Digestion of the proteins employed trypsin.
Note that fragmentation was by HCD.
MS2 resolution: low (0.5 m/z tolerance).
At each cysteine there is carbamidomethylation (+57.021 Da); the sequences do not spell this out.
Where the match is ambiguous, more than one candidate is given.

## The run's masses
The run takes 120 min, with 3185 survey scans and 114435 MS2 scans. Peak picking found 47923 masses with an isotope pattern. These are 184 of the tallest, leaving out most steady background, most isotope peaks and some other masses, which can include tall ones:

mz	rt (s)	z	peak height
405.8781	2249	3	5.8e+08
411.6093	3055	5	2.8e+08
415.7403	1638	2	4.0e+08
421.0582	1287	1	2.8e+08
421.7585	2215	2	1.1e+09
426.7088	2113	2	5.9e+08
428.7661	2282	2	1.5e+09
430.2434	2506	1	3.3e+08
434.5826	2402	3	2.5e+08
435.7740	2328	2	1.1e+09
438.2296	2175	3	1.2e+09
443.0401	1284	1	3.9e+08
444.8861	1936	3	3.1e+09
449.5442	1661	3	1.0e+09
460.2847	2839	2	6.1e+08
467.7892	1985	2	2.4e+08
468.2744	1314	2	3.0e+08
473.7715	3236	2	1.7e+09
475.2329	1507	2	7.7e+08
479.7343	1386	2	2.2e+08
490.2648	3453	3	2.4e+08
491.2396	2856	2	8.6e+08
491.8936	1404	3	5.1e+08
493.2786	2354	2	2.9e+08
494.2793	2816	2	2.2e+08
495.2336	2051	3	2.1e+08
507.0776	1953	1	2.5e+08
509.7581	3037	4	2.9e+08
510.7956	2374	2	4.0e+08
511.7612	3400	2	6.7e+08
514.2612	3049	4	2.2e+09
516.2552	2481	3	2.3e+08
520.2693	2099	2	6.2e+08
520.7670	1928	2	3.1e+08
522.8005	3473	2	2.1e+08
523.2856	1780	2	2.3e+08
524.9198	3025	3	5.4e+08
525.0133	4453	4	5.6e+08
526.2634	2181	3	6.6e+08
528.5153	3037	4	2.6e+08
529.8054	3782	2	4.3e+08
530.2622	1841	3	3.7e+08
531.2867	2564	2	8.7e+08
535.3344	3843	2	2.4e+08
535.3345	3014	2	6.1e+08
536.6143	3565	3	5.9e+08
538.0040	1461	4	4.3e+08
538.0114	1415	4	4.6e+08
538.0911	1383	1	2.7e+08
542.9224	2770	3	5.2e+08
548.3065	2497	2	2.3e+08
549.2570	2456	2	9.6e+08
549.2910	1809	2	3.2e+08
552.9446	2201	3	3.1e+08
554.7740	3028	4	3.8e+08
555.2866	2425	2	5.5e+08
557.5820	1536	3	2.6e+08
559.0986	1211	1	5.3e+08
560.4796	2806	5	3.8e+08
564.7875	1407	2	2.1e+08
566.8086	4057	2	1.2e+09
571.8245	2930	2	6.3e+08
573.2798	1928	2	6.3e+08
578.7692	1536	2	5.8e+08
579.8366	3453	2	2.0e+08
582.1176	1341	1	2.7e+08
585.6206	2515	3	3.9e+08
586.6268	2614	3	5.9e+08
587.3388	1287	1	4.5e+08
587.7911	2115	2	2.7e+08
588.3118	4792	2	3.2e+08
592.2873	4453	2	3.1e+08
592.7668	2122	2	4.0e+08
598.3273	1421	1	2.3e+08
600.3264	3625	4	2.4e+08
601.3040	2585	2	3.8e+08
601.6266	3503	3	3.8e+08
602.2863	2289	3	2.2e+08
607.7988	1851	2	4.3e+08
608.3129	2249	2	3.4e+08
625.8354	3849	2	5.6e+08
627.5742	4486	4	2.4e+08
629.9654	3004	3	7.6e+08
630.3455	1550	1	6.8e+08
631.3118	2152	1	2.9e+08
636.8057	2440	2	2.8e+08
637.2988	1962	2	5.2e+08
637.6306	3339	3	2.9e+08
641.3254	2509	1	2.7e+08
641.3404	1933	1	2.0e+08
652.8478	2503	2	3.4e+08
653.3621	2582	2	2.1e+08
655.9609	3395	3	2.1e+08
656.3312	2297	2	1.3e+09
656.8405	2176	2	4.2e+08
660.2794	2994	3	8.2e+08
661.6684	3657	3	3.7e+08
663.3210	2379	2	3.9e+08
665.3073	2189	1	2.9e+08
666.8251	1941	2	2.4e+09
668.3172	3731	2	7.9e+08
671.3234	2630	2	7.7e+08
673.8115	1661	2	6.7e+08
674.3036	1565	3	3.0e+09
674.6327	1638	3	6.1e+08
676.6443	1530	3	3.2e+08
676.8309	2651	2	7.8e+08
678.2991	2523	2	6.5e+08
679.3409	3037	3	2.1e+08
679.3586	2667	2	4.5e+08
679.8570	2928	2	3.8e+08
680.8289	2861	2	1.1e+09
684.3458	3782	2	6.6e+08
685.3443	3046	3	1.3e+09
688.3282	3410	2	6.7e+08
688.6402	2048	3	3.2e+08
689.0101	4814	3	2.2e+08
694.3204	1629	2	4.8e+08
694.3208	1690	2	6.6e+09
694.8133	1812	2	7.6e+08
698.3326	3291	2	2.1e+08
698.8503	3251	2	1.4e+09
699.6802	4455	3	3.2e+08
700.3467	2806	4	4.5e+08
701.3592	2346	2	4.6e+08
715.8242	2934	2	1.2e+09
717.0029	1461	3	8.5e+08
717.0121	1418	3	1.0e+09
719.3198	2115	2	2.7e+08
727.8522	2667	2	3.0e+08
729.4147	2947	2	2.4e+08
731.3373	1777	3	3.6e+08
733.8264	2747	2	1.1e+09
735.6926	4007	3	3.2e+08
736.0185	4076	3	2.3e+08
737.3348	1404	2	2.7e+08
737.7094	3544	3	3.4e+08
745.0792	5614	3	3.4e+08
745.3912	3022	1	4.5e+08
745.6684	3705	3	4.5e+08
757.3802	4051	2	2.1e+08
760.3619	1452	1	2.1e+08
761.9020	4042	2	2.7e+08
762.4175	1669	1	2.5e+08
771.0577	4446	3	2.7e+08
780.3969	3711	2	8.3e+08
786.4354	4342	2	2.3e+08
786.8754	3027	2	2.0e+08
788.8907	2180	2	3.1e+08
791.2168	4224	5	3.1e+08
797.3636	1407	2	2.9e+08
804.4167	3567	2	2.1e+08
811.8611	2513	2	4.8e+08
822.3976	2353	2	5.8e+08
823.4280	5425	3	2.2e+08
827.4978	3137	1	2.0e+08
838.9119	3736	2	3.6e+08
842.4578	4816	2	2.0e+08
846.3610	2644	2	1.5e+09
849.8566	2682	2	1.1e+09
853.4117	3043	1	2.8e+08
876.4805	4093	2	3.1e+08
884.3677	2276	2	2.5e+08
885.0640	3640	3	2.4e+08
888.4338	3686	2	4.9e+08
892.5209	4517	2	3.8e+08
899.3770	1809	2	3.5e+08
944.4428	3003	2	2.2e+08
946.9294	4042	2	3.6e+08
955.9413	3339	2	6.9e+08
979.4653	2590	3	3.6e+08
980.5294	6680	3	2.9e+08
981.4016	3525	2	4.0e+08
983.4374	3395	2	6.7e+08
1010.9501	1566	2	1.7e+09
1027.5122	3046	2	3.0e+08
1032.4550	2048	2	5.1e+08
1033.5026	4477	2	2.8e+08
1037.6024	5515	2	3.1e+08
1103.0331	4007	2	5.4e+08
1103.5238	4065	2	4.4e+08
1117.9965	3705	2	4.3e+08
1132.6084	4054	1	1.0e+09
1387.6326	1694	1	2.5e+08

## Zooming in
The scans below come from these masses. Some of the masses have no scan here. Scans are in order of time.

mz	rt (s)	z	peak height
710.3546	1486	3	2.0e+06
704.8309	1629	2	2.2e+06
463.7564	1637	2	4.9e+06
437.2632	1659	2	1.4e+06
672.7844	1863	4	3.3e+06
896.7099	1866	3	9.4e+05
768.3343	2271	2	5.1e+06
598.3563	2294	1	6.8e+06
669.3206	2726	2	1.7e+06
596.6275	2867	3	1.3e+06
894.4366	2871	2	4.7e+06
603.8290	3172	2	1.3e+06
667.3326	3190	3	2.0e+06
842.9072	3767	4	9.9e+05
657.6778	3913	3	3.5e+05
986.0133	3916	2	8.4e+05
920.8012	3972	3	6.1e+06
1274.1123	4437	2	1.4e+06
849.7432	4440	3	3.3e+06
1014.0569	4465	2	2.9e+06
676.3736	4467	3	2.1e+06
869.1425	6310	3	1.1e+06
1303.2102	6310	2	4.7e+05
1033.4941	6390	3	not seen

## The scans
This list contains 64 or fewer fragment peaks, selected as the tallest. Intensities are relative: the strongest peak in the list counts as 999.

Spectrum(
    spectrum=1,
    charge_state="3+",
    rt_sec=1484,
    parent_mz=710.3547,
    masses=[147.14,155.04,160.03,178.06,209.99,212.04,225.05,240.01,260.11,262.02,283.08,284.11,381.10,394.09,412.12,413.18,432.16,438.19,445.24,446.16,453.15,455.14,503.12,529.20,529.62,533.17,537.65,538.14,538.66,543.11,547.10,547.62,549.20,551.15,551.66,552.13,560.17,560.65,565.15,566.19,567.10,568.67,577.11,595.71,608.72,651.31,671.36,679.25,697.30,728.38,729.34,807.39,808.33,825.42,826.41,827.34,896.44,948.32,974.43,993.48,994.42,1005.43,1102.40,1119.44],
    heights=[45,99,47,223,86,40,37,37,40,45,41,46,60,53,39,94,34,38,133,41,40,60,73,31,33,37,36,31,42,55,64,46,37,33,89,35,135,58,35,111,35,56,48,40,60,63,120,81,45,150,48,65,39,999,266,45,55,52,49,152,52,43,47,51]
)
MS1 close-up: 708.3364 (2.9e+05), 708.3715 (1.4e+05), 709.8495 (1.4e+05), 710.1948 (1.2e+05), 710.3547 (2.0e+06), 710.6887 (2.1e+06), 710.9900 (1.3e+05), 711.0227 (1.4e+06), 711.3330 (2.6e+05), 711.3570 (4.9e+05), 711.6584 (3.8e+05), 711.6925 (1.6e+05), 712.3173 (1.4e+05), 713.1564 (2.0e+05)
Matches:
  [+43.0058]-KQQQQSHNNPAPGPEGQLK, probability 0.85
Interpreted peaks:
| m/z | ion |
|---|---|
| 147.14 | y1 |
| 260.11 | y2 |
| 445.24 | y4 |
| 671.36 | y6 |
| 728.38 | y7 |
| 825.42 | y8 |
| 413.18 | y8++ |
| 896.44 | y9 |
| 993.48 | y10 |
| 807.39 | y8-H2O |
| 283.08 | b2-NH3 |
| 1005.43 | b8-NH3 |
| 1119.44 | b9-NH3 |
| 560.17 | b9-H2O++ or b9-NH3++ |
| 446.16 | y4 isotope |
| 729.34 | y7 isotope |
| 808.33 | y8-H2O isotope |
| 826.41 | y8 isotope |

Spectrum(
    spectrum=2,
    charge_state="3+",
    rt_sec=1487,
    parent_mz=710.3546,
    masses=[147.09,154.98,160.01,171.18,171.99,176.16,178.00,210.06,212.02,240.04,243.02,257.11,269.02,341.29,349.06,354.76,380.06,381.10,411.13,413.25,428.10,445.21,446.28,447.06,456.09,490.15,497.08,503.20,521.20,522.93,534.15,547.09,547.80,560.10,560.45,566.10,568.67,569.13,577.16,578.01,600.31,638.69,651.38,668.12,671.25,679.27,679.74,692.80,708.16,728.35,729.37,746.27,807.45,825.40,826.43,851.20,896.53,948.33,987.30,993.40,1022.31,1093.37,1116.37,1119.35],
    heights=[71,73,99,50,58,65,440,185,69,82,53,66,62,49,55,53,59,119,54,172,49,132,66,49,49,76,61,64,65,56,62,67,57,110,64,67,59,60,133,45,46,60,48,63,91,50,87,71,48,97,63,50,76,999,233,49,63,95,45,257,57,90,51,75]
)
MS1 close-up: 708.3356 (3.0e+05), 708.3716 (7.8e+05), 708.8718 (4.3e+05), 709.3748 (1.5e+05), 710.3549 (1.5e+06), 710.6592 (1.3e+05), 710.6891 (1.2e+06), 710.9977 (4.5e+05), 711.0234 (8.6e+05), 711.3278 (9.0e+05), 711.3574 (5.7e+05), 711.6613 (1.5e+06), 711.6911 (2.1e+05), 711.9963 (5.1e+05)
Same precursor as scan 1 and at about the same time. Shared peaks include scan 1's y1, y4, y6, y7, y8, y8++, y9 and y10.
Matches:
  [+43.0058]-KQQQQSHNNPAPGPEGQLK, probability 0.60
Interpreted peaks:
| m/z | ion |
|---|---|
| 147.09 | y1 |
| 445.21 | y4 |
| 671.25 | y6 |
| 728.35 | y7 |
| 825.40 | y8 |
| 413.25 | y8++ |
| 896.53 | y9 |
| 993.40 | y10 |
| 679.74 | y13++ |
| 171.99 | b1 |
| 428.10 | b3 |
| 568.67 | b9++ |
| 807.45 | y8-H2O |
| 411.13 | b3-NH3 |
| 560.10 | b9-H2O++ or b9-NH3++ |
| 826.43 | y8 isotope |

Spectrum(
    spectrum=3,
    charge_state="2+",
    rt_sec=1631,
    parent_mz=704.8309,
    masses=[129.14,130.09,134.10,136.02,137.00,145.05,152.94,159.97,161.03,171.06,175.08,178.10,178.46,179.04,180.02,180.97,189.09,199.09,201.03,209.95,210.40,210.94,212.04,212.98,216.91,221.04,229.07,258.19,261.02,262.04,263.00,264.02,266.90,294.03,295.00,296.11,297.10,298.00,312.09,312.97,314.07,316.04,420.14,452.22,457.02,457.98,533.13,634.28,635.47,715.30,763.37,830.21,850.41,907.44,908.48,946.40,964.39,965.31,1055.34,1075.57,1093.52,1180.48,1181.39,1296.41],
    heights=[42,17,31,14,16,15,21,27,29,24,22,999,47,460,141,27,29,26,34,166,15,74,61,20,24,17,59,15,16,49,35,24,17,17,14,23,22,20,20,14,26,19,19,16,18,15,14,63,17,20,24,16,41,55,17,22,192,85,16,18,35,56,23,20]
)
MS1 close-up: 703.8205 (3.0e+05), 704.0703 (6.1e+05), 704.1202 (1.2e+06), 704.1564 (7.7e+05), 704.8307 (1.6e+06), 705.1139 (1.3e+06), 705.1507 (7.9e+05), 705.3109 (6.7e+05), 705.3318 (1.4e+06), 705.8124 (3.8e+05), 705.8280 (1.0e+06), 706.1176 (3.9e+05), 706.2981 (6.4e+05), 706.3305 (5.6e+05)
Matches:
  LDSEGGSETLSSAR, probability 0.99
Interpreted peaks:
| m/z | ion |
|---|---|
| 175.08 | y1 |
| 420.14 | y4 |
| 634.28 | y6 |
| 763.37 | y7 |
| 850.41 | y8 |
| 907.44 | y9 |
| 964.39 | y10 |
| 1093.52 | y11 |
| 1180.48 | y12 |
| 946.40 | y10-H2O |
| 201.03 | a2 |
| 635.47 | y6 isotope |
| 908.48 | y9 isotope |
| 965.31 | y10 isotope |
| 1181.39 | y12 isotope |

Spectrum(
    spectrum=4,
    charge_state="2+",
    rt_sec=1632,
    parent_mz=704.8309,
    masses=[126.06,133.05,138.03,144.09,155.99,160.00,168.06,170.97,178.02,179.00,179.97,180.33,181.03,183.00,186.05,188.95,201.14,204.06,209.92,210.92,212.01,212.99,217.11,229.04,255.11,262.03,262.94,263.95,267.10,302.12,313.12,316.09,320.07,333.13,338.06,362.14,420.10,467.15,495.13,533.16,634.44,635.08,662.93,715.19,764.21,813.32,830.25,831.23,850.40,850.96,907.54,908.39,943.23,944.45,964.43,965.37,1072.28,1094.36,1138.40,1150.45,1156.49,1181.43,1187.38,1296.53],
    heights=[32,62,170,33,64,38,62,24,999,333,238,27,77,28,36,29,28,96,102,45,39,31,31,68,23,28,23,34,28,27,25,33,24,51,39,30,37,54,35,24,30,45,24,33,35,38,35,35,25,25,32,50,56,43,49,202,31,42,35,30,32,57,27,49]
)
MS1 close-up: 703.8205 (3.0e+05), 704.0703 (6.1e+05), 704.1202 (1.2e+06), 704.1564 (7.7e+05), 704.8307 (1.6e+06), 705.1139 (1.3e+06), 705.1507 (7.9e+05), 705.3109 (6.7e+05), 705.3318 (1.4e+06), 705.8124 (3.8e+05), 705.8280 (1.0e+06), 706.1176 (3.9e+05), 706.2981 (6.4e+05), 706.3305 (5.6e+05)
The same precursor as scan 3 and at about the same time. Recurring here: that scan's y4, y6, y8, y9 and y10.
Matches:
  LDSEGGSETLSSAR, probability 0.90
Interpreted peaks:
| m/z | ion |
|---|---|
| 333.13 | y3 |
| 420.10 | y4 |
| 533.16 | y5 |
| 634.44 | y6 |
| 850.40 | y8 |
| 907.54 | y9 |
| 964.43 | y10 |
| 201.14 | a2 |

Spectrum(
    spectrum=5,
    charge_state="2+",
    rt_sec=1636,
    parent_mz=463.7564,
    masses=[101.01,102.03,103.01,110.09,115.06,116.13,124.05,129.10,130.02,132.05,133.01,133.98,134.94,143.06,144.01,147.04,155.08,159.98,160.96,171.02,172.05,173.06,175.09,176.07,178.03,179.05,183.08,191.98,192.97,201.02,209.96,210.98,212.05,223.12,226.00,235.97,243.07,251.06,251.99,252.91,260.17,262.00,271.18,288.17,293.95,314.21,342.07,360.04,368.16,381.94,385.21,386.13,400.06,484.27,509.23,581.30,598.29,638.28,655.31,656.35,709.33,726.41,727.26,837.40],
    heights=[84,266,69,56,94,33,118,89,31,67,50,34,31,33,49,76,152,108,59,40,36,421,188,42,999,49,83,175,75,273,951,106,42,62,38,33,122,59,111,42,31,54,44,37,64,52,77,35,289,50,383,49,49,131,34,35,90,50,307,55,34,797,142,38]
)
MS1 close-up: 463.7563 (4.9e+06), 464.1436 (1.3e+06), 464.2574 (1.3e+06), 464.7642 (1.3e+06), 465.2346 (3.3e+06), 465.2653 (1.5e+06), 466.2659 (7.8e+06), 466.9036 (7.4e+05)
Matches:
  AEAGNVPLR, probability 0.99
Interpreted peaks:
| m/z | ion |
|---|---|
| 175.09 | y1 |
| 288.17 | y2 |
| 385.21 | y3 |
| 484.27 | y4 |
| 598.29 | y5 |
| 655.31 | y6 |
| 726.41 | y7 |
| 201.02 | b2 |
| 271.18 | y2-NH3 |
| 368.16 | y3-NH3 |
| 581.30 | y5-NH3 |
| 638.28 | y6-NH3 |
| 709.33 | y7-NH3 |
| 837.40 | y8-H2O |
| 183.08 | b2-H2O |
| 173.06 | a2 |
| 386.13 | y3 isotope |
| 656.35 | y6 isotope |
| 727.26 | y7 isotope |

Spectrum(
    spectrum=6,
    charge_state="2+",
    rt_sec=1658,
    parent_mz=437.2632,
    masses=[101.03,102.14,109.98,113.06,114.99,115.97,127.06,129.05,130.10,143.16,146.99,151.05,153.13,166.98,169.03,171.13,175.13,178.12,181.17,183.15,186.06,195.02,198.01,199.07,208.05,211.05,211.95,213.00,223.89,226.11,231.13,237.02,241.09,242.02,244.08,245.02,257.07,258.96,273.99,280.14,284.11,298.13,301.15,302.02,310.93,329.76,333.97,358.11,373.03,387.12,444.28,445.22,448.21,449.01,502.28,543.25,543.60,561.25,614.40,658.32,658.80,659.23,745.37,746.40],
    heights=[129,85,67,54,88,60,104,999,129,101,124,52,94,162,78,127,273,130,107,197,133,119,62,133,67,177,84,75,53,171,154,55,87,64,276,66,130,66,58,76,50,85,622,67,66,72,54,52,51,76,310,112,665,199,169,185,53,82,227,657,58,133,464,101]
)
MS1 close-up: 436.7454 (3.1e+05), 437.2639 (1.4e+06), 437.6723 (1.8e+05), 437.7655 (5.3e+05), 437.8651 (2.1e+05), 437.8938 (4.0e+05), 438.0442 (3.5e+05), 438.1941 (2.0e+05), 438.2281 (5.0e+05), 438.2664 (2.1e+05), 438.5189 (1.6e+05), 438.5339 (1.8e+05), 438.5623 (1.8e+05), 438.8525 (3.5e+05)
Matches:
  KSPIFGPK, probability 0.99
Interpreted peaks:
| m/z | ion |
|---|---|
| 146.99 | y1 |
| 244.08 | y2 |
| 301.15 | y3 |
| 448.21 | y4 |
| 561.25 | y5 |
| 658.32 | y6 |
| 329.76 | y6++ |
| 745.37 | y7 |
| 129.05 | y1-H2O |
| 226.11 | y2-H2O |
| 284.11 | y3-NH3 |
| 198.01 | b2-H2O |
| 199.07 | b2-NH3 |
| 101.03 | a1 |
| 746.40 | y7 isotope |

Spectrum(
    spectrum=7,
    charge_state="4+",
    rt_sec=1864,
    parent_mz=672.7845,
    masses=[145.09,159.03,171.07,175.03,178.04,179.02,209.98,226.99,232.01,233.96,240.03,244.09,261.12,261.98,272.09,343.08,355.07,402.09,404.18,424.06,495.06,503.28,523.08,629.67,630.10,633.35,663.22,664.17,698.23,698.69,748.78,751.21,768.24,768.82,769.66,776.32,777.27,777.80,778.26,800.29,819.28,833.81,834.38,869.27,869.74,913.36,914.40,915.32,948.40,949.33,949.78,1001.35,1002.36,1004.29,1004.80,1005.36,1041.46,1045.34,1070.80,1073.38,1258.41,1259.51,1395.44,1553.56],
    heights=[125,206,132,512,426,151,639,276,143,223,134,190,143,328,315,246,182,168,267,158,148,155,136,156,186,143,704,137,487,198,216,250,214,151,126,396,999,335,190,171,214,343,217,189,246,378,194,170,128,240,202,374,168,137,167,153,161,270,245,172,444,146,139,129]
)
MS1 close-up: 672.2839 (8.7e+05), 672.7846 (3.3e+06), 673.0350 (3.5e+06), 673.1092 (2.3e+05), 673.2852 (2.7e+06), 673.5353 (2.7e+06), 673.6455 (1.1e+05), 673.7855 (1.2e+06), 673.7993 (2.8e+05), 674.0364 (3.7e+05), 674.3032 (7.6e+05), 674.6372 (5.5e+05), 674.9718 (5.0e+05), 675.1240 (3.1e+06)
Matches:
  TCSAQDQCALGTHGCQHICVNDR, probability 0.99
Interpreted peaks:
| m/z | ion |
|---|---|
| 175.03 | y1 |
| 404.18 | y3 |
| 503.28 | y4 |
| 776.32 | y6 |
| 913.36 | y7 |
| 1041.46 | y8 |
| 1258.41 | y10 |
| 629.67 | y10++ |
| 1395.44 | y11 |
| 698.23 | y11++ |
| 748.78 | y12++ |
| 1553.56 | y13 |
| 777.27 | y13++ |
| 833.81 | y14++ |
| 869.74 | y15++ |
| 949.33 | y16++ |
| 633.35 | y16+++ |
| 1070.80 | y18++ |
| 261.98 | b2 |
| 800.29 | b21+++ |
| 272.09 | y2-H2O |
| 768.24 | y13-H2O++ |
| 244.09 | b2-H2O |
| 402.09 | b4-H2O |
| 233.96 | a2 |
| 663.22 | y5 or b6 |
| 914.40 | y7 isotope |
| 1259.51 | y10 isotope |

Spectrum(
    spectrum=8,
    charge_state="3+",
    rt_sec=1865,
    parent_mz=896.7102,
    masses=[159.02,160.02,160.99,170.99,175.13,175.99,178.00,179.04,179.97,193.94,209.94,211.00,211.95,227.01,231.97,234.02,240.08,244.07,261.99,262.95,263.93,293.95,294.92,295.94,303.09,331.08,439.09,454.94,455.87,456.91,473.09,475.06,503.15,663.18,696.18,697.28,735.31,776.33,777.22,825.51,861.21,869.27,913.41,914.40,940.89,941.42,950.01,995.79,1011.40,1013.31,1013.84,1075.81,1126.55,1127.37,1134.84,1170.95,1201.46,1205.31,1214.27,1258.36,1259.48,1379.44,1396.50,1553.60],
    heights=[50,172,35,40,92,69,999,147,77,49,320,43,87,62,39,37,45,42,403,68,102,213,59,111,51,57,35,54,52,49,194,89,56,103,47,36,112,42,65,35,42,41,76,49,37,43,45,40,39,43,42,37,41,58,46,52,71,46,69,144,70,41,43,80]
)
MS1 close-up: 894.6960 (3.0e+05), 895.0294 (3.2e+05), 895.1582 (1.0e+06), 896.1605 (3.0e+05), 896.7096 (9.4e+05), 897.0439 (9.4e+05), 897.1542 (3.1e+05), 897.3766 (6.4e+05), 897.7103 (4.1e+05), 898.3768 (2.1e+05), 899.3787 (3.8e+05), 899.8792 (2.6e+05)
Same neutral mass as scan 7, at another charge and at about the same time. Recurring here: that scan's y1, y4, y6, y7, y10, y13, y13++ and y15++.
Matches:
  TCSAQDQCALGTHGCQHICVNDR, probability 0.99
Interpreted peaks:
| m/z | ion |
|---|---|
| 175.13 | y1 |
| 503.15 | y4 |
| 776.33 | y6 |
| 913.41 | y7 |
| 1201.46 | y9 |
| 1258.36 | y10 |
| 1553.60 | y13 |
| 777.22 | y13++ |
| 869.27 | y15++ |
| 1134.84 | y19++ |
| 261.99 | b2 |
| 244.07 | b2-H2O |
| 331.08 | b3-H2O |
| 735.31 | b14-H2O++ |
| 234.02 | a2 |
| 663.18 | y5 or b6 |
| 914.40 | y7 isotope |
| 1259.48 | y10 isotope |

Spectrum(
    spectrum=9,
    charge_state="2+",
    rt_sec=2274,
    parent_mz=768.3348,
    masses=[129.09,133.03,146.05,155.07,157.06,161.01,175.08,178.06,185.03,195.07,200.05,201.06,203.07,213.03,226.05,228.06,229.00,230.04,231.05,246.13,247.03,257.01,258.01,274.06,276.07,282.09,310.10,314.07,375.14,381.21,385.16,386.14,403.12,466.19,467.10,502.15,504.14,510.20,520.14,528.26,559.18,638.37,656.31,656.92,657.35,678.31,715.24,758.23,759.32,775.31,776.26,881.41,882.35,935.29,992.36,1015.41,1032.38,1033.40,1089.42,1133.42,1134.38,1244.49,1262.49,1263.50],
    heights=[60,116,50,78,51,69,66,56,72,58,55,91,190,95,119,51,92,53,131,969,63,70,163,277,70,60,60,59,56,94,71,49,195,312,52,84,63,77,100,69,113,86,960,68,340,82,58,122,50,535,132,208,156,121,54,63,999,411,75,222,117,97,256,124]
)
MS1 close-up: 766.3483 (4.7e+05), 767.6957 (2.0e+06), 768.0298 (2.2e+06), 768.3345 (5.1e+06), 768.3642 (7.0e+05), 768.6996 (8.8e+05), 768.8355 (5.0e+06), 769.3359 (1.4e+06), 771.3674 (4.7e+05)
Matches:
  CIETPCPPDYQR, probability 0.99
Interpreted peaks:
| m/z | ion |
|---|---|
| 175.08 | y1 |
| 466.19 | y3 |
| 678.31 | y5 |
| 775.31 | y6 |
| 935.29 | y7 |
| 1032.38 | y8 |
| 1133.42 | y9 |
| 1262.49 | y10 |
| 274.06 | b2 |
| 403.12 | b3 |
| 504.14 | b4 |
| 157.06 | y1-H2O |
| 758.23 | y6-NH3 |
| 1015.41 | y8-NH3 |
| 1244.49 | y10-H2O |
| 257.01 | b2-NH3 |
| 385.16 | b3-H2O |
| 133.03 | a1 |
| 246.13 | a2 |
| 375.14 | a3 |
| 467.10 | y3 isotope |
| 776.26 | y6 isotope |
| 1033.40 | y8 isotope |
| 1134.38 | y9 isotope |
| 1263.50 | y10 isotope |

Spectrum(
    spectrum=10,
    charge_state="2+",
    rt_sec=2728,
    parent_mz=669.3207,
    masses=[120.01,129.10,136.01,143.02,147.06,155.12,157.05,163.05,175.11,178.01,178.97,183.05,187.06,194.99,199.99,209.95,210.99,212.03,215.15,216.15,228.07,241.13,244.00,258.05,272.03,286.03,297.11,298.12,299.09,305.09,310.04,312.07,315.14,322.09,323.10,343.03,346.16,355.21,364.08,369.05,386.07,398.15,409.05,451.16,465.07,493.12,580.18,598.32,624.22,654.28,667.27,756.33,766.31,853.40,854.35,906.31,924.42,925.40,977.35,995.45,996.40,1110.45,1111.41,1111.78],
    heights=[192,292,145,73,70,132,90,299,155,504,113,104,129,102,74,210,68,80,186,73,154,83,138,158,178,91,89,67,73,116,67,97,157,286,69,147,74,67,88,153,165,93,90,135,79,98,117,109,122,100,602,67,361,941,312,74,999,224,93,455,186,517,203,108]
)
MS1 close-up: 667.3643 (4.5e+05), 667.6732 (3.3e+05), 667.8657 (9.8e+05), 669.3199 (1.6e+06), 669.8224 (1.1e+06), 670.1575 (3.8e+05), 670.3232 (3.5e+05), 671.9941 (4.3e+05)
Matches:
  AGVDAASVSEEFR, probability 0.99
Interpreted peaks:
| m/z | ion |
|---|---|
| 175.11 | y1 |
| 322.09 | y2 |
| 451.16 | y3 |
| 580.18 | y4 |
| 667.27 | y5 |
| 766.31 | y6 |
| 853.40 | y7 |
| 924.42 | y8 |
| 995.45 | y9 |
| 1110.45 | y10 |
| 129.10 | b2 |
| 228.07 | b3 |
| 343.03 | b4 |
| 157.05 | y1-H2O |
| 305.09 | y2-NH3 |
| 906.31 | y8-H2O |
| 199.99 | a3 |
| 315.14 | a4 |
| 386.07 | a5 |
| 120.01 | F immonium |
| 854.35 | y7 isotope |
| 925.40 | y8 isotope |
| 996.40 | y9 isotope |
| 1111.41 | y10 isotope |

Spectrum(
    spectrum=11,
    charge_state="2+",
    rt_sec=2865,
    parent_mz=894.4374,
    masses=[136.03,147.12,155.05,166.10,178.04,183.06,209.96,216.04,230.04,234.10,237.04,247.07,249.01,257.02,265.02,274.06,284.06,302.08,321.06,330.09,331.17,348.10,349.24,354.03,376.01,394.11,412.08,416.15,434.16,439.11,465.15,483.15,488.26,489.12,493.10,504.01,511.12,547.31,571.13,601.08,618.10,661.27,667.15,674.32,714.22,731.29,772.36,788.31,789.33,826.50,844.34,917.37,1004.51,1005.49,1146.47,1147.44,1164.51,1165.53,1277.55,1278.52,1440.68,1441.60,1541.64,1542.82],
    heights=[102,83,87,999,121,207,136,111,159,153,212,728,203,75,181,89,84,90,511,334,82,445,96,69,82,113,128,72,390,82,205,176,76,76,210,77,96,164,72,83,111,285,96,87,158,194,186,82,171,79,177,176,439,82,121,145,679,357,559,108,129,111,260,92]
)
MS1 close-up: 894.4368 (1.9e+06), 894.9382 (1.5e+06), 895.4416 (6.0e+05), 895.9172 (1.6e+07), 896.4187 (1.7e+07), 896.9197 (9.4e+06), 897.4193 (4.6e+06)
Matches:
  VM[+15.9949]TYICSQQNILSSK, probability 0.99
Interpreted peaks:
| m/z | ion |
|---|---|
| 147.12 | y1 |
| 234.10 | y2 |
| 321.06 | y3 |
| 434.16 | y4 |
| 547.31 | y5 |
| 661.27 | y6 |
| 789.33 | y7 |
| 917.37 | y8 |
| 1004.51 | y9 |
| 1164.51 | y10 |
| 1277.55 | y11 |
| 1440.68 | y12 |
| 1541.64 | y13 |
| 247.07 | b2 |
| 348.10 | b3 |
| 511.12 | b4 |
| 216.04 | y2-H2O |
| 416.15 | y4-H2O |
| 772.36 | y7-NH3 |
| 1146.47 | y10-H2O |
| 1147.44 | y10-NH3 |
| 330.09 | b3-H2O |
| 493.10 | b4-H2O |
| 483.15 | a4 |
| 136.03 | Y immonium |
| 1005.49 | y9 isotope |
| 1165.53 | y10 isotope |
| 1278.52 | y11 isotope |
| 1441.60 | y12 isotope |
| 1542.82 | y13 isotope |

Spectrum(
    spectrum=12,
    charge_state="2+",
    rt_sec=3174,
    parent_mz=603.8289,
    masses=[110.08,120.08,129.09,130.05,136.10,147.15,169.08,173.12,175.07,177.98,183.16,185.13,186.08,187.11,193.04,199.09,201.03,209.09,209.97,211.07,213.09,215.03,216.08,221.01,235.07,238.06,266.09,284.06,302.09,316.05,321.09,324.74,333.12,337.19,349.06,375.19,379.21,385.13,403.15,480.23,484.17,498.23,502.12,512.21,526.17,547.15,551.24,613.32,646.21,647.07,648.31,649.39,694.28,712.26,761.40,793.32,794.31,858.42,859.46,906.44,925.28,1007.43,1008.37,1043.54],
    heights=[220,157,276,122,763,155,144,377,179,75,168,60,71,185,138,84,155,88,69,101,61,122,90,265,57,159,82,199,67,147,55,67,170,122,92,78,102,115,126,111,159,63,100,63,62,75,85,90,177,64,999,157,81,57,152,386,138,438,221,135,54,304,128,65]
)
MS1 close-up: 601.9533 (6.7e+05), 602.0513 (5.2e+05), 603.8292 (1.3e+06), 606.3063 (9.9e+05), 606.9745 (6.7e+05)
Matches:
  YGQPLPAFSVK, probability 0.99
Interpreted peaks:
| m/z | ion |
|---|---|
| 147.15 | y1 |
| 333.12 | y3 |
| 480.23 | y4 |
| 551.24 | y5 |
| 648.31 | y6 |
| 324.74 | y6++ |
| 761.40 | y7 |
| 858.42 | y8 |
| 221.01 | b2 |
| 349.06 | b3 |
| 129.09 | y1-H2O |
| 193.04 | a2 |
| 321.09 | a3 |
| 120.08 | F immonium |
| 649.39 | y6 isotope |
| 859.46 | y8 isotope |

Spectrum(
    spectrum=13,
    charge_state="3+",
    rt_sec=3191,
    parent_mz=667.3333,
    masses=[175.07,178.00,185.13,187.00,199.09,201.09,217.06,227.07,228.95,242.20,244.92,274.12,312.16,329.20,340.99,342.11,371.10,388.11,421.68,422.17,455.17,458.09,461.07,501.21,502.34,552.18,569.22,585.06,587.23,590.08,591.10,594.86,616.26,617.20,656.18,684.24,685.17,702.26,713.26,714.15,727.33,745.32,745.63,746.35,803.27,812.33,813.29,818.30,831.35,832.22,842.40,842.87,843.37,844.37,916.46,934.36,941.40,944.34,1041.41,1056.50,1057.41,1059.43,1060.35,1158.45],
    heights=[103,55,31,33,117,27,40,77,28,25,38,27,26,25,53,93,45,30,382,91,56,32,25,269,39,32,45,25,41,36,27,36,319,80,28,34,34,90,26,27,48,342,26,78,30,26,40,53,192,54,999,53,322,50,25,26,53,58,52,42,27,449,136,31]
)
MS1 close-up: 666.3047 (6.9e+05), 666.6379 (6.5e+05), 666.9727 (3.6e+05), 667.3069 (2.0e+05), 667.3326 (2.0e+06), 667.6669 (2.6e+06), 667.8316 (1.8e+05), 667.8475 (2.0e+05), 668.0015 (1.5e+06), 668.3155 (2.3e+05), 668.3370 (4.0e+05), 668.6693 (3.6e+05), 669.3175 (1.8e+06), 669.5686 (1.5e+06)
Matches:
  KISEEDELDVPEDINVR, probability 0.99
Interpreted peaks:
| m/z | ion |
|---|---|
| 175.07 | y1 |
| 274.12 | y2 |
| 388.11 | y3 |
| 501.21 | y4 |
| 616.26 | y5 |
| 745.32 | y6 |
| 842.40 | y7 |
| 421.68 | y7++ |
| 941.40 | y8 |
| 1056.50 | y9 |
| 242.20 | b2 |
| 329.20 | b3 |
| 587.23 | b5 |
| 702.26 | b6 |
| 831.35 | b7 |
| 944.34 | b8 |
| 1059.43 | b9 |
| 1158.45 | b10 |
| 371.10 | y3-NH3 |
| 727.33 | y6-H2O |
| 312.16 | b3-NH3 |
| 569.22 | b5-H2O |
| 813.29 | b7-H2O |
| 1041.41 | b9-H2O |
| 803.27 | a7 |
| 502.34 | y4 isotope |
| 617.20 | y5 isotope |
| 832.22 | b7 isotope |
| 1057.41 | y9 isotope |
| 1060.35 | b9 isotope |

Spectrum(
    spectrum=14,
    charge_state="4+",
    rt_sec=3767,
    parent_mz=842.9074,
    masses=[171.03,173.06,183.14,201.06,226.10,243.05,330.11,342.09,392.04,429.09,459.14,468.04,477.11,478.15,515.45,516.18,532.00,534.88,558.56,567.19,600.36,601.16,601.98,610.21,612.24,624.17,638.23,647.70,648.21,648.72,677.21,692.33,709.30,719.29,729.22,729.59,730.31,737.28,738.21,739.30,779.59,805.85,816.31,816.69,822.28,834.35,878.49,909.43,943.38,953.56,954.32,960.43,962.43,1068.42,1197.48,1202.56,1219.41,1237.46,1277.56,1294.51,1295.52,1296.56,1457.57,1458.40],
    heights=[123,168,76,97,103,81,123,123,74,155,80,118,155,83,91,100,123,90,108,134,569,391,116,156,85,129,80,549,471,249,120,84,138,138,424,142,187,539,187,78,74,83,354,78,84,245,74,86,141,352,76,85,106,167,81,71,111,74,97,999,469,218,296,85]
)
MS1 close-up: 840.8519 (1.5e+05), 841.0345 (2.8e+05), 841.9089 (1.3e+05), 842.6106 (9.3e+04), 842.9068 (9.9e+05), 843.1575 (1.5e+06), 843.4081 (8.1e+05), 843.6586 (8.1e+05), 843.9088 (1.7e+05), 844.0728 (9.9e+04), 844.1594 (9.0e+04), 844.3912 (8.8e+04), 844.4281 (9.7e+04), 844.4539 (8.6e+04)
Matches:
  LGAN[+0.9840]GSHVPQTSSVFSIEVYPEDHSEPQSLR, probability 0.80
Interpreted peaks:
| m/z | ion |
|---|---|
| 600.36 | y5 |
| 729.22 | y6 |
| 816.31 | y7 |
| 953.56 | y8 |
| 477.11 | y8++ |
| 1068.42 | y9 |
| 534.88 | y9++ |
| 1197.48 | y10 |
| 1294.51 | y11 |
| 647.70 | y11++ |
| 1457.57 | y12 |
| 943.38 | y16++ |
| 171.03 | b2 |
| 638.23 | b7 |
| 737.28 | b8 |
| 834.35 | b9 |
| 962.43 | b10 |
| 1237.46 | b13 |
| 719.29 | b8-H2O |
| 1219.41 | b13-H2O |
| 709.30 | a8 |
| 610.21 | a7 or b13-H2O++ |
| 1277.56 | b24++ or y11-NH3 |
| 738.21 | b8 isotope |
| 1295.52 | y11 isotope |
| 1458.40 | y12 isotope |

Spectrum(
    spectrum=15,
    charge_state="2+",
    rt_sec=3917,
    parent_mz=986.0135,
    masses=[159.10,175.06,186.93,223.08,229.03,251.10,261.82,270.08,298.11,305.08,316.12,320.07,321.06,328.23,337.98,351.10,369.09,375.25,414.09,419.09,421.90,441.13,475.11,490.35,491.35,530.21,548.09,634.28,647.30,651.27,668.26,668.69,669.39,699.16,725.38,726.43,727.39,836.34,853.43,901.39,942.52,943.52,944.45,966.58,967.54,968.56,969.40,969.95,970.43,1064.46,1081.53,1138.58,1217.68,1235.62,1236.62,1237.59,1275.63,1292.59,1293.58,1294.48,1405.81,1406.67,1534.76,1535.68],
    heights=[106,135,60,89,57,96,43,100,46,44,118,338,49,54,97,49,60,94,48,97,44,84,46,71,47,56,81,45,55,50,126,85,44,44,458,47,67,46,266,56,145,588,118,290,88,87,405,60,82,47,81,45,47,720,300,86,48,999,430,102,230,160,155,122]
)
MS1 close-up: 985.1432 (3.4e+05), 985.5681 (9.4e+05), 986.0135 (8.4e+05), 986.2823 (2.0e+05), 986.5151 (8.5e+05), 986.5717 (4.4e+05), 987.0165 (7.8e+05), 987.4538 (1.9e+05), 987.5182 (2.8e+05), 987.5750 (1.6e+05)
Matches:
  SYSVELGPGDLQGPPVISR, probability 0.99
Interpreted peaks:
| m/z | ion |
|---|---|
| 175.06 | y1 |
| 375.25 | y3 |
| 668.26 | y6 |
| 725.38 | y7 |
| 853.43 | y8 |
| 966.58 | y9 |
| 1081.53 | y10 |
| 1138.58 | y11 |
| 1235.62 | y12 |
| 1292.59 | y13 |
| 647.30 | y13++ |
| 1405.81 | y14 |
| 1534.76 | y15 |
| 942.52 | y18++ |
| 251.10 | b2 |
| 337.98 | b3 |
| 836.34 | y8-NH3 |
| 1064.46 | y10-NH3 |
| 1217.68 | y12-H2O |
| 320.07 | b3-H2O |
| 419.09 | b4-H2O |
| 548.09 | b5-H2O |
| 223.08 | a2 |
| 726.43 | y7 isotope |
| 967.54 | y9 isotope |
| 1236.62 | y12 isotope |
| 1293.58 | y13 isotope |
| 1406.67 | y14 isotope |
| 1535.68 | y15 isotope |

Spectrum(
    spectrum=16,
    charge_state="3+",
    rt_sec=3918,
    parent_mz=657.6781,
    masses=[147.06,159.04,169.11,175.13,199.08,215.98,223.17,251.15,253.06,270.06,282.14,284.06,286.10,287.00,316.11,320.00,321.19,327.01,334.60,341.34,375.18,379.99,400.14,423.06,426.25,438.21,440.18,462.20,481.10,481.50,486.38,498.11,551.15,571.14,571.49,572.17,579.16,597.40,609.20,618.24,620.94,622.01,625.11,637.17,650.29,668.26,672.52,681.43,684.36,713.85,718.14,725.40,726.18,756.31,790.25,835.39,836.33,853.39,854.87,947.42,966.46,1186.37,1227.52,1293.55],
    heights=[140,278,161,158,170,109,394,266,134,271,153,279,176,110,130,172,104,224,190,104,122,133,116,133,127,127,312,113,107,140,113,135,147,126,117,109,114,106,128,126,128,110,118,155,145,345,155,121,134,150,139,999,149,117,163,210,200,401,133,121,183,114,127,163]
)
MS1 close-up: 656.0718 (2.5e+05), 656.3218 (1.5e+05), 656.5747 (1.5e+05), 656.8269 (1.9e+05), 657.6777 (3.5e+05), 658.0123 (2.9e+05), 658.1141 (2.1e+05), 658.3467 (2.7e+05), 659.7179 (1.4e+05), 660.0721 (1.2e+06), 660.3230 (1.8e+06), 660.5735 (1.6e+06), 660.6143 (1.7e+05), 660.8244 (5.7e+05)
The same neutral mass as scan 15, in a different charge state and at about the same time. Recurring here: scan 15's b2, y1, y3, y6, y7, y8 and y9.
Matches:
  SYSVELGPGDLQGPPVISR, probability 0.99
Interpreted peaks:
| m/z | ion |
|---|---|
| 175.13 | y1 |
| 375.18 | y3 |
| 571.14 | y5 |
| 286.10 | y5++ |
| 668.26 | y6 |
| 725.40 | y7 |
| 853.39 | y8 |
| 966.46 | y9 |
| 618.24 | y12++ |
| 251.15 | b2 |
| 650.29 | y6-H2O |
| 835.39 | y8-H2O |
| 320.00 | b3-H2O |
| 223.17 | a2 |

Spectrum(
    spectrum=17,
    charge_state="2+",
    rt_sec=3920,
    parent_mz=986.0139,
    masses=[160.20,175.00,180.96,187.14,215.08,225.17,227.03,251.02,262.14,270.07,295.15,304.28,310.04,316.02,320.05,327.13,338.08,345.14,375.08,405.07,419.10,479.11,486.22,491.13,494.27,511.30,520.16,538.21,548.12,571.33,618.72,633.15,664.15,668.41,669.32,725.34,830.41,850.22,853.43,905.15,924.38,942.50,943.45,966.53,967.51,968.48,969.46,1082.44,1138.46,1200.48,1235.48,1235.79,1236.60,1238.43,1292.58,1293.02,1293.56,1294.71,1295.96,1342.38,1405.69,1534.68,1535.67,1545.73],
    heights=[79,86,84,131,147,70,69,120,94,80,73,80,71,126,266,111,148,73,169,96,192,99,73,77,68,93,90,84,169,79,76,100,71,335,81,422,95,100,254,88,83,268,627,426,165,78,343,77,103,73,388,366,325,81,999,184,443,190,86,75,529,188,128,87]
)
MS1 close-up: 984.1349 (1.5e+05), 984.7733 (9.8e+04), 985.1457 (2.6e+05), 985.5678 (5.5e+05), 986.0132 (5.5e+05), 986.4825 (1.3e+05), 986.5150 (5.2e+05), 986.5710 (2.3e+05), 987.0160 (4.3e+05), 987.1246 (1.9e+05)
Same neutral mass as scan 16, at another charge and at about the same time. Shared peaks include that scan's y1, y3, y5, y6, y7, y8, y9 and y12++.
Matches:
  SYSVELGPGDLQGPPVISR, probability 0.99
Interpreted peaks:
| m/z | ion |
|---|---|
| 175.00 | y1 |
| 262.14 | y2 |
| 375.08 | y3 |
| 571.33 | y5 |
| 668.41 | y6 |
| 725.34 | y7 |
| 853.43 | y8 |
| 966.53 | y9 |
| 1138.46 | y11 |
| 1235.48 | y12 |
| 618.72 | y12++ |
| 1292.58 | y13 |
| 1405.69 | y14 |
| 1534.68 | y15 |
| 942.50 | y18++ |
| 251.02 | b2 |
| 338.08 | b3 |
| 320.05 | b3-H2O |
| 419.10 | b4-H2O |
| 548.12 | b5-H2O |
| 310.04 | a3 |
| 538.21 | a5 |
| 669.32 | y6 isotope |
| 967.51 | y9 isotope |
| 1535.67 | y15 isotope |

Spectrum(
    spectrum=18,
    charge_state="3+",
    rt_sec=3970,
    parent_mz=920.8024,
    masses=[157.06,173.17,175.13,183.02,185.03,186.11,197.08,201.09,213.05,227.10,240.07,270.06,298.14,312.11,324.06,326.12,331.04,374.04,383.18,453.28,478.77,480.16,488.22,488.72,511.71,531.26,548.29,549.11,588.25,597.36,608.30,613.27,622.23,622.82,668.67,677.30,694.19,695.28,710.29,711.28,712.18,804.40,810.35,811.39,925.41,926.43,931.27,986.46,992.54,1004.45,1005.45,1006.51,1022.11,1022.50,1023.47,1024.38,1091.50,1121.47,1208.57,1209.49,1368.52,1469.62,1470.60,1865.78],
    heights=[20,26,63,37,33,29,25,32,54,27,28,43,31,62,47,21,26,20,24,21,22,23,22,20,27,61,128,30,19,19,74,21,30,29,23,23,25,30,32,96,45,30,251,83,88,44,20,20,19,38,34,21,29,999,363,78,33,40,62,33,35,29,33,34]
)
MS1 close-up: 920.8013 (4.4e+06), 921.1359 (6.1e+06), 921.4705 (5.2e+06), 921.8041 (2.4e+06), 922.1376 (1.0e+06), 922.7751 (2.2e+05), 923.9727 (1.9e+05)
Matches:
  LSSPPEVGKPVTVTCSVPDVYPFER, probability 0.99
Interpreted peaks:
| m/z | ion |
|---|---|
| 175.13 | y1 |
| 548.29 | y4 |
| 711.28 | y5 |
| 810.35 | y6 |
| 925.41 | y7 |
| 1022.50 | y8 |
| 511.71 | y8++ |
| 1121.47 | y9 |
| 1208.57 | y10 |
| 1368.52 | y11 |
| 1469.62 | y12 |
| 1865.78 | y16 |
| 201.09 | b2 |
| 710.29 | b7 |
| 992.54 | b10 |
| 1091.50 | b11 |
| 157.06 | y1-H2O |
| 531.26 | y4-NH3 |
| 694.19 | y5-NH3 |
| 1004.45 | y8-H2O |
| 183.02 | b2-H2O |
| 270.06 | b3-H2O |
| 173.17 | a2 |
| 549.11 | y4 isotope |
| 712.18 | y5 isotope |
| 811.39 | y6 isotope |
| 926.43 | y7 isotope |
| 1023.47 | y8 isotope |
| 1209.49 | y10 isotope |
| 1470.60 | y12 isotope |

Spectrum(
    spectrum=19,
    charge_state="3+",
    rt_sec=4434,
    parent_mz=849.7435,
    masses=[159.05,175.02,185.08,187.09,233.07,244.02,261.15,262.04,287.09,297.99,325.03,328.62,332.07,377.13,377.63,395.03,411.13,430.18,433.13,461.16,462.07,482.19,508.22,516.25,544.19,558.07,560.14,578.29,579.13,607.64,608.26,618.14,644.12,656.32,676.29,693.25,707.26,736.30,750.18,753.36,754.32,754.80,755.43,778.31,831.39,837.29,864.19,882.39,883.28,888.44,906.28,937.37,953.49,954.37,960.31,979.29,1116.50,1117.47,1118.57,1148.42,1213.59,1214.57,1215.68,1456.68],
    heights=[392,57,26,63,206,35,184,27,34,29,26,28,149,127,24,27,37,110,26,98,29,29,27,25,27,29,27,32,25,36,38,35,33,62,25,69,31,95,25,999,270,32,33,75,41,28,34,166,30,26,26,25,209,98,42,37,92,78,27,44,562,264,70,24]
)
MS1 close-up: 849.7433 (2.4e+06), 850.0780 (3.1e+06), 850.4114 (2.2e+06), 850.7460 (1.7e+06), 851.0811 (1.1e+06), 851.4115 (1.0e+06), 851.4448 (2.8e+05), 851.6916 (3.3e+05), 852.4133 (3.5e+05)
Matches:
  AAGSSGFEAAEIGWPYAEPPEALAR, probability 0.99
Interpreted peaks:
| m/z | ion |
|---|---|
| 175.02 | y1 |
| 430.18 | y4 |
| 656.32 | y6 |
| 328.62 | y6++ |
| 753.36 | y7 |
| 377.13 | y7++ |
| 882.39 | y8 |
| 953.49 | y9 |
| 1116.50 | y10 |
| 1213.59 | y11 |
| 1456.68 | y13 |
| 287.09 | b4 |
| 578.29 | b7 |
| 707.26 | b8 |
| 778.31 | b9 |
| 1148.42 | b13 |
| 736.30 | y7-NH3 |
| 560.14 | b7-H2O |
| 831.39 | b10-H2O |
| 960.31 | b11-H2O |
| 937.37 | b19-H2O++ |
| 159.05 | W immonium |
| 754.32 | y7 isotope |
| 883.28 | y8 isotope |
| 954.37 | y9 isotope |
| 1117.47 | y10 isotope |
| 1214.57 | y11 isotope |

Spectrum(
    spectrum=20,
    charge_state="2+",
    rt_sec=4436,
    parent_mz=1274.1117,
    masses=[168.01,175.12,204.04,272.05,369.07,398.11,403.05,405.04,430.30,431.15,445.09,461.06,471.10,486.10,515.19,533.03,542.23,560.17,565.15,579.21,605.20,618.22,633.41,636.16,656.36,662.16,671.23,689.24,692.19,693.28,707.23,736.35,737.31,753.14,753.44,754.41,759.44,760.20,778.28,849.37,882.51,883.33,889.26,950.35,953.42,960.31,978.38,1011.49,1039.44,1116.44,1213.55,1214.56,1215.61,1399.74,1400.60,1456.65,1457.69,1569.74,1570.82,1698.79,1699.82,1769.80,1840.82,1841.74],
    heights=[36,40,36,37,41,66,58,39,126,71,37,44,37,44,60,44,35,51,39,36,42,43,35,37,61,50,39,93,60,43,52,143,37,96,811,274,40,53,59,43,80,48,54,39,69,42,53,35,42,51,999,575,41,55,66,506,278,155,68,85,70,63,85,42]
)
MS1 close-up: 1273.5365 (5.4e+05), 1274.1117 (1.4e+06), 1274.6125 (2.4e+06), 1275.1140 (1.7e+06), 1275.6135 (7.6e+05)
Same neutral mass as scan 19, at another charge and at about the same time. Shared peaks include scan 19's y4, y6, y7, y8, y9, y10, y11 and y13.
Matches:
  AAGSSGFEAAEIGWPYAEPPEALAR, probability 0.99
Interpreted peaks:
| m/z | ion |
|---|---|
| 175.12 | y1 |
| 430.30 | y4 |
| 656.36 | y6 |
| 753.44 | y7 |
| 882.51 | y8 |
| 953.42 | y9 |
| 1116.44 | y10 |
| 1213.55 | y11 |
| 1399.74 | y12 |
| 1456.65 | y13 |
| 1569.74 | y14 |
| 1698.79 | y15 |
| 1769.80 | y16 |
| 1840.82 | y17 |
| 431.15 | b6 |
| 707.23 | b8 |
| 778.28 | b9 |
| 849.37 | b10 |
| 978.38 | b11 |
| 542.23 | y5-NH3 |
| 736.35 | y7-NH3 |
| 560.17 | b7-H2O |
| 689.24 | b8-H2O |
| 760.20 | b9-H2O |
| 960.31 | b11-H2O |
| 403.05 | a6 |
| 950.35 | a11 |
| 737.31 | y7-NH3 isotope |
| 754.41 | y7 isotope |
| 883.33 | y8 isotope |
| 1214.56 | y11 isotope |
| 1457.69 | y13 isotope |
| 1570.82 | y14 isotope |
| 1699.82 | y15 isotope |
| 1841.74 | y17 isotope |

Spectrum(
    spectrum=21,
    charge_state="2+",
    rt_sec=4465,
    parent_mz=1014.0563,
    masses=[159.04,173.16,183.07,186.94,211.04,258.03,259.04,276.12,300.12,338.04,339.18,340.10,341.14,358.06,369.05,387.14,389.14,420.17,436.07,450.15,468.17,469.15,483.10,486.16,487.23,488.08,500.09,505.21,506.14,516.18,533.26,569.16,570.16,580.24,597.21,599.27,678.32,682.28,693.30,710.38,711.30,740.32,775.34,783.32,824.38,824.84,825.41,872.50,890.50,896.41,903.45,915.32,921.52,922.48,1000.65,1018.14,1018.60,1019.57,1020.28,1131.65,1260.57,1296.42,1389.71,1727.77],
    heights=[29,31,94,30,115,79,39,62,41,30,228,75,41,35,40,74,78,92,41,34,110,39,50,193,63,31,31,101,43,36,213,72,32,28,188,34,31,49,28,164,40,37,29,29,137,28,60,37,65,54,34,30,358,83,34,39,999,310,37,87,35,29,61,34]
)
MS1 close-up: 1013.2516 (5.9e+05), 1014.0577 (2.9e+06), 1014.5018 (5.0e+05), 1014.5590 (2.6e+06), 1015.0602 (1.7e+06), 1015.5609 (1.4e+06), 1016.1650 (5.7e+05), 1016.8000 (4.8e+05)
Matches:
  DAIPLQEELPPPQLPLEK, probability 0.99
Interpreted peaks:
| m/z | ion |
|---|---|
| 276.12 | y2 |
| 389.14 | y3 |
| 486.16 | y4 |
| 599.27 | y5 |
| 824.38 | y7 |
| 921.52 | y8 |
| 1018.60 | y9 |
| 1131.65 | y10 |
| 1260.57 | y11 |
| 1389.71 | y12 |
| 1727.77 | y15 |
| 186.94 | b2 |
| 300.12 | b3 |
| 896.41 | b8 |
| 258.03 | y2-H2O |
| 468.17 | y4-H2O |
| 710.38 | y6-NH3 |
| 903.45 | y8-H2O |
| 1000.65 | y9-H2O |
| 159.04 | a2 |
| 487.23 | y4 isotope |
| 711.30 | y6-NH3 isotope |
| 922.48 | y8 isotope |
| 1019.57 | y9 isotope |

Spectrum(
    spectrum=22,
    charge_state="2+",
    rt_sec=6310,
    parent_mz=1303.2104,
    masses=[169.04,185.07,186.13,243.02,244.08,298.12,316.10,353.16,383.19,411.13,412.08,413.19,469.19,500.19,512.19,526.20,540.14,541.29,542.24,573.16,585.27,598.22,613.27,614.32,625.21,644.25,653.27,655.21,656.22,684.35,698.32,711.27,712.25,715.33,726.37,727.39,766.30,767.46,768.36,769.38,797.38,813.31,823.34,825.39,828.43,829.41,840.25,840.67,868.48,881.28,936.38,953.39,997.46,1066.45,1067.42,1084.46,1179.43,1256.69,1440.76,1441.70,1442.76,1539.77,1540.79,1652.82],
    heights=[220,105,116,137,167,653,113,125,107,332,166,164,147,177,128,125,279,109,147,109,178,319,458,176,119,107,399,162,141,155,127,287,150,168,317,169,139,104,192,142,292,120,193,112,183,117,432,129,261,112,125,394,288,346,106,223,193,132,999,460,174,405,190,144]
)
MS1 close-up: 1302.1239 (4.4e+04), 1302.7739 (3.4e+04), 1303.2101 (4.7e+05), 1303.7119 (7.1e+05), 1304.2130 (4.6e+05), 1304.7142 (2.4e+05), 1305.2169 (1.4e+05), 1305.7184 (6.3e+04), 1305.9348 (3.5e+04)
Matches:
  NADPAELELIVPSPAFILAAESLPK, probability 0.99
Interpreted peaks:
| m/z | ion |
|---|---|
| 244.08 | y2 |
| 573.16 | y5 |
| 644.25 | y6 |
| 715.33 | y7 |
| 828.43 | y8 |
| 1256.69 | y12 |
| 1440.76 | y14 |
| 1539.77 | y15 |
| 1652.82 | y16 |
| 186.13 | b2 |
| 469.19 | b5 |
| 598.22 | b6 |
| 711.27 | b7 |
| 840.25 | b8 |
| 953.39 | b9 |
| 1066.45 | b10 |
| 698.32 | y7-NH3 |
| 169.04 | b2-NH3 |
| 823.34 | b8-NH3 |
| 936.38 | b9-NH3 |
| 712.25 | b7 isotope |
| 829.41 | y8 isotope |
| 1067.42 | b10 isotope |
| 1441.70 | y14 isotope |
| 1540.79 | y15 isotope |

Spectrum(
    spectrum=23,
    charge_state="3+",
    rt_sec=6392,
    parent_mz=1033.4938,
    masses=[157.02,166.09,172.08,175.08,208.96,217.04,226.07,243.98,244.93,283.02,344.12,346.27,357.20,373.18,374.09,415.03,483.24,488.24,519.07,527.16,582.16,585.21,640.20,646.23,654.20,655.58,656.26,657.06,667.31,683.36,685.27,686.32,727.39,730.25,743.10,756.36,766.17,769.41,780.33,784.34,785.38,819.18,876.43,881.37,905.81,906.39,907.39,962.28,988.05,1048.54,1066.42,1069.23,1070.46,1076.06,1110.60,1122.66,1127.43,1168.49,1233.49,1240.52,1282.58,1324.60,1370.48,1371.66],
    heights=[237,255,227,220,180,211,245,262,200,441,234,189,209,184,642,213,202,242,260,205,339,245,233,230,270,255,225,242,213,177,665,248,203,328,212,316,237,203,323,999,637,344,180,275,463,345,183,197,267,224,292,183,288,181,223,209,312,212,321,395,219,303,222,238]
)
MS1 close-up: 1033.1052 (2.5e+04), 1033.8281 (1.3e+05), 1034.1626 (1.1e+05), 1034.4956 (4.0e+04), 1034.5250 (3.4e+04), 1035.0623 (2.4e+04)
Matches: unidentified

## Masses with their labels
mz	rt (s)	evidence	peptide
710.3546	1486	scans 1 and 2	[+43.0058]-KQQQQSHNNPAPGPEGQLK
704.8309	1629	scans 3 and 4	LDSEGGSETLSSAR
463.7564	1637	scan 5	AEAGNVPLR
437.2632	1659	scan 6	KSPIFGPK
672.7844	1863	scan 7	TCSAQDQCALGTHGCQHICVNDR
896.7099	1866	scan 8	TCSAQDQCALGTHGCQHICVNDR
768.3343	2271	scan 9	CIETPCPPDYQR
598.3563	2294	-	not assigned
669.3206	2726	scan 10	AGVDAASVSEEFR
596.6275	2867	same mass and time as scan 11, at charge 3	VM[+15.9949]TYICSQQNILSSK
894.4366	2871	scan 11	VM[+15.9949]TYICSQQNILSSK
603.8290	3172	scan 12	YGQPLPAFSVK
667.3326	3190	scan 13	KISEEDELDVPEDINVR
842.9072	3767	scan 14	LGAN[+0.9840]GSHVPQTSSVFSIEVYPEDHSEPQSLR (uncertain)
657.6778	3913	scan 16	SYSVELGPGDLQGPPVISR
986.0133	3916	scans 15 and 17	SYSVELGPGDLQGPPVISR
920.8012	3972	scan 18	LSSPPEVGKPVTVTCSVPDVYPFER
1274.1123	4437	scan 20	AAGSSGFEAAEIGWPYAEPPEALAR
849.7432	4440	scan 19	AAGSSGFEAAEIGWPYAEPPEALAR
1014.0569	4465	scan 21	DAIPLQEELPPPQLPLEK
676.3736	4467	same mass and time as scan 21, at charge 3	DAIPLQEELPPPQLPLEK
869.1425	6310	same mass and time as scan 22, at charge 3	NADPAELELIVPSPAFILAAESLPK
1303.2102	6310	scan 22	NADPAELELIVPSPAFILAAESLPK
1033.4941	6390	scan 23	not assigned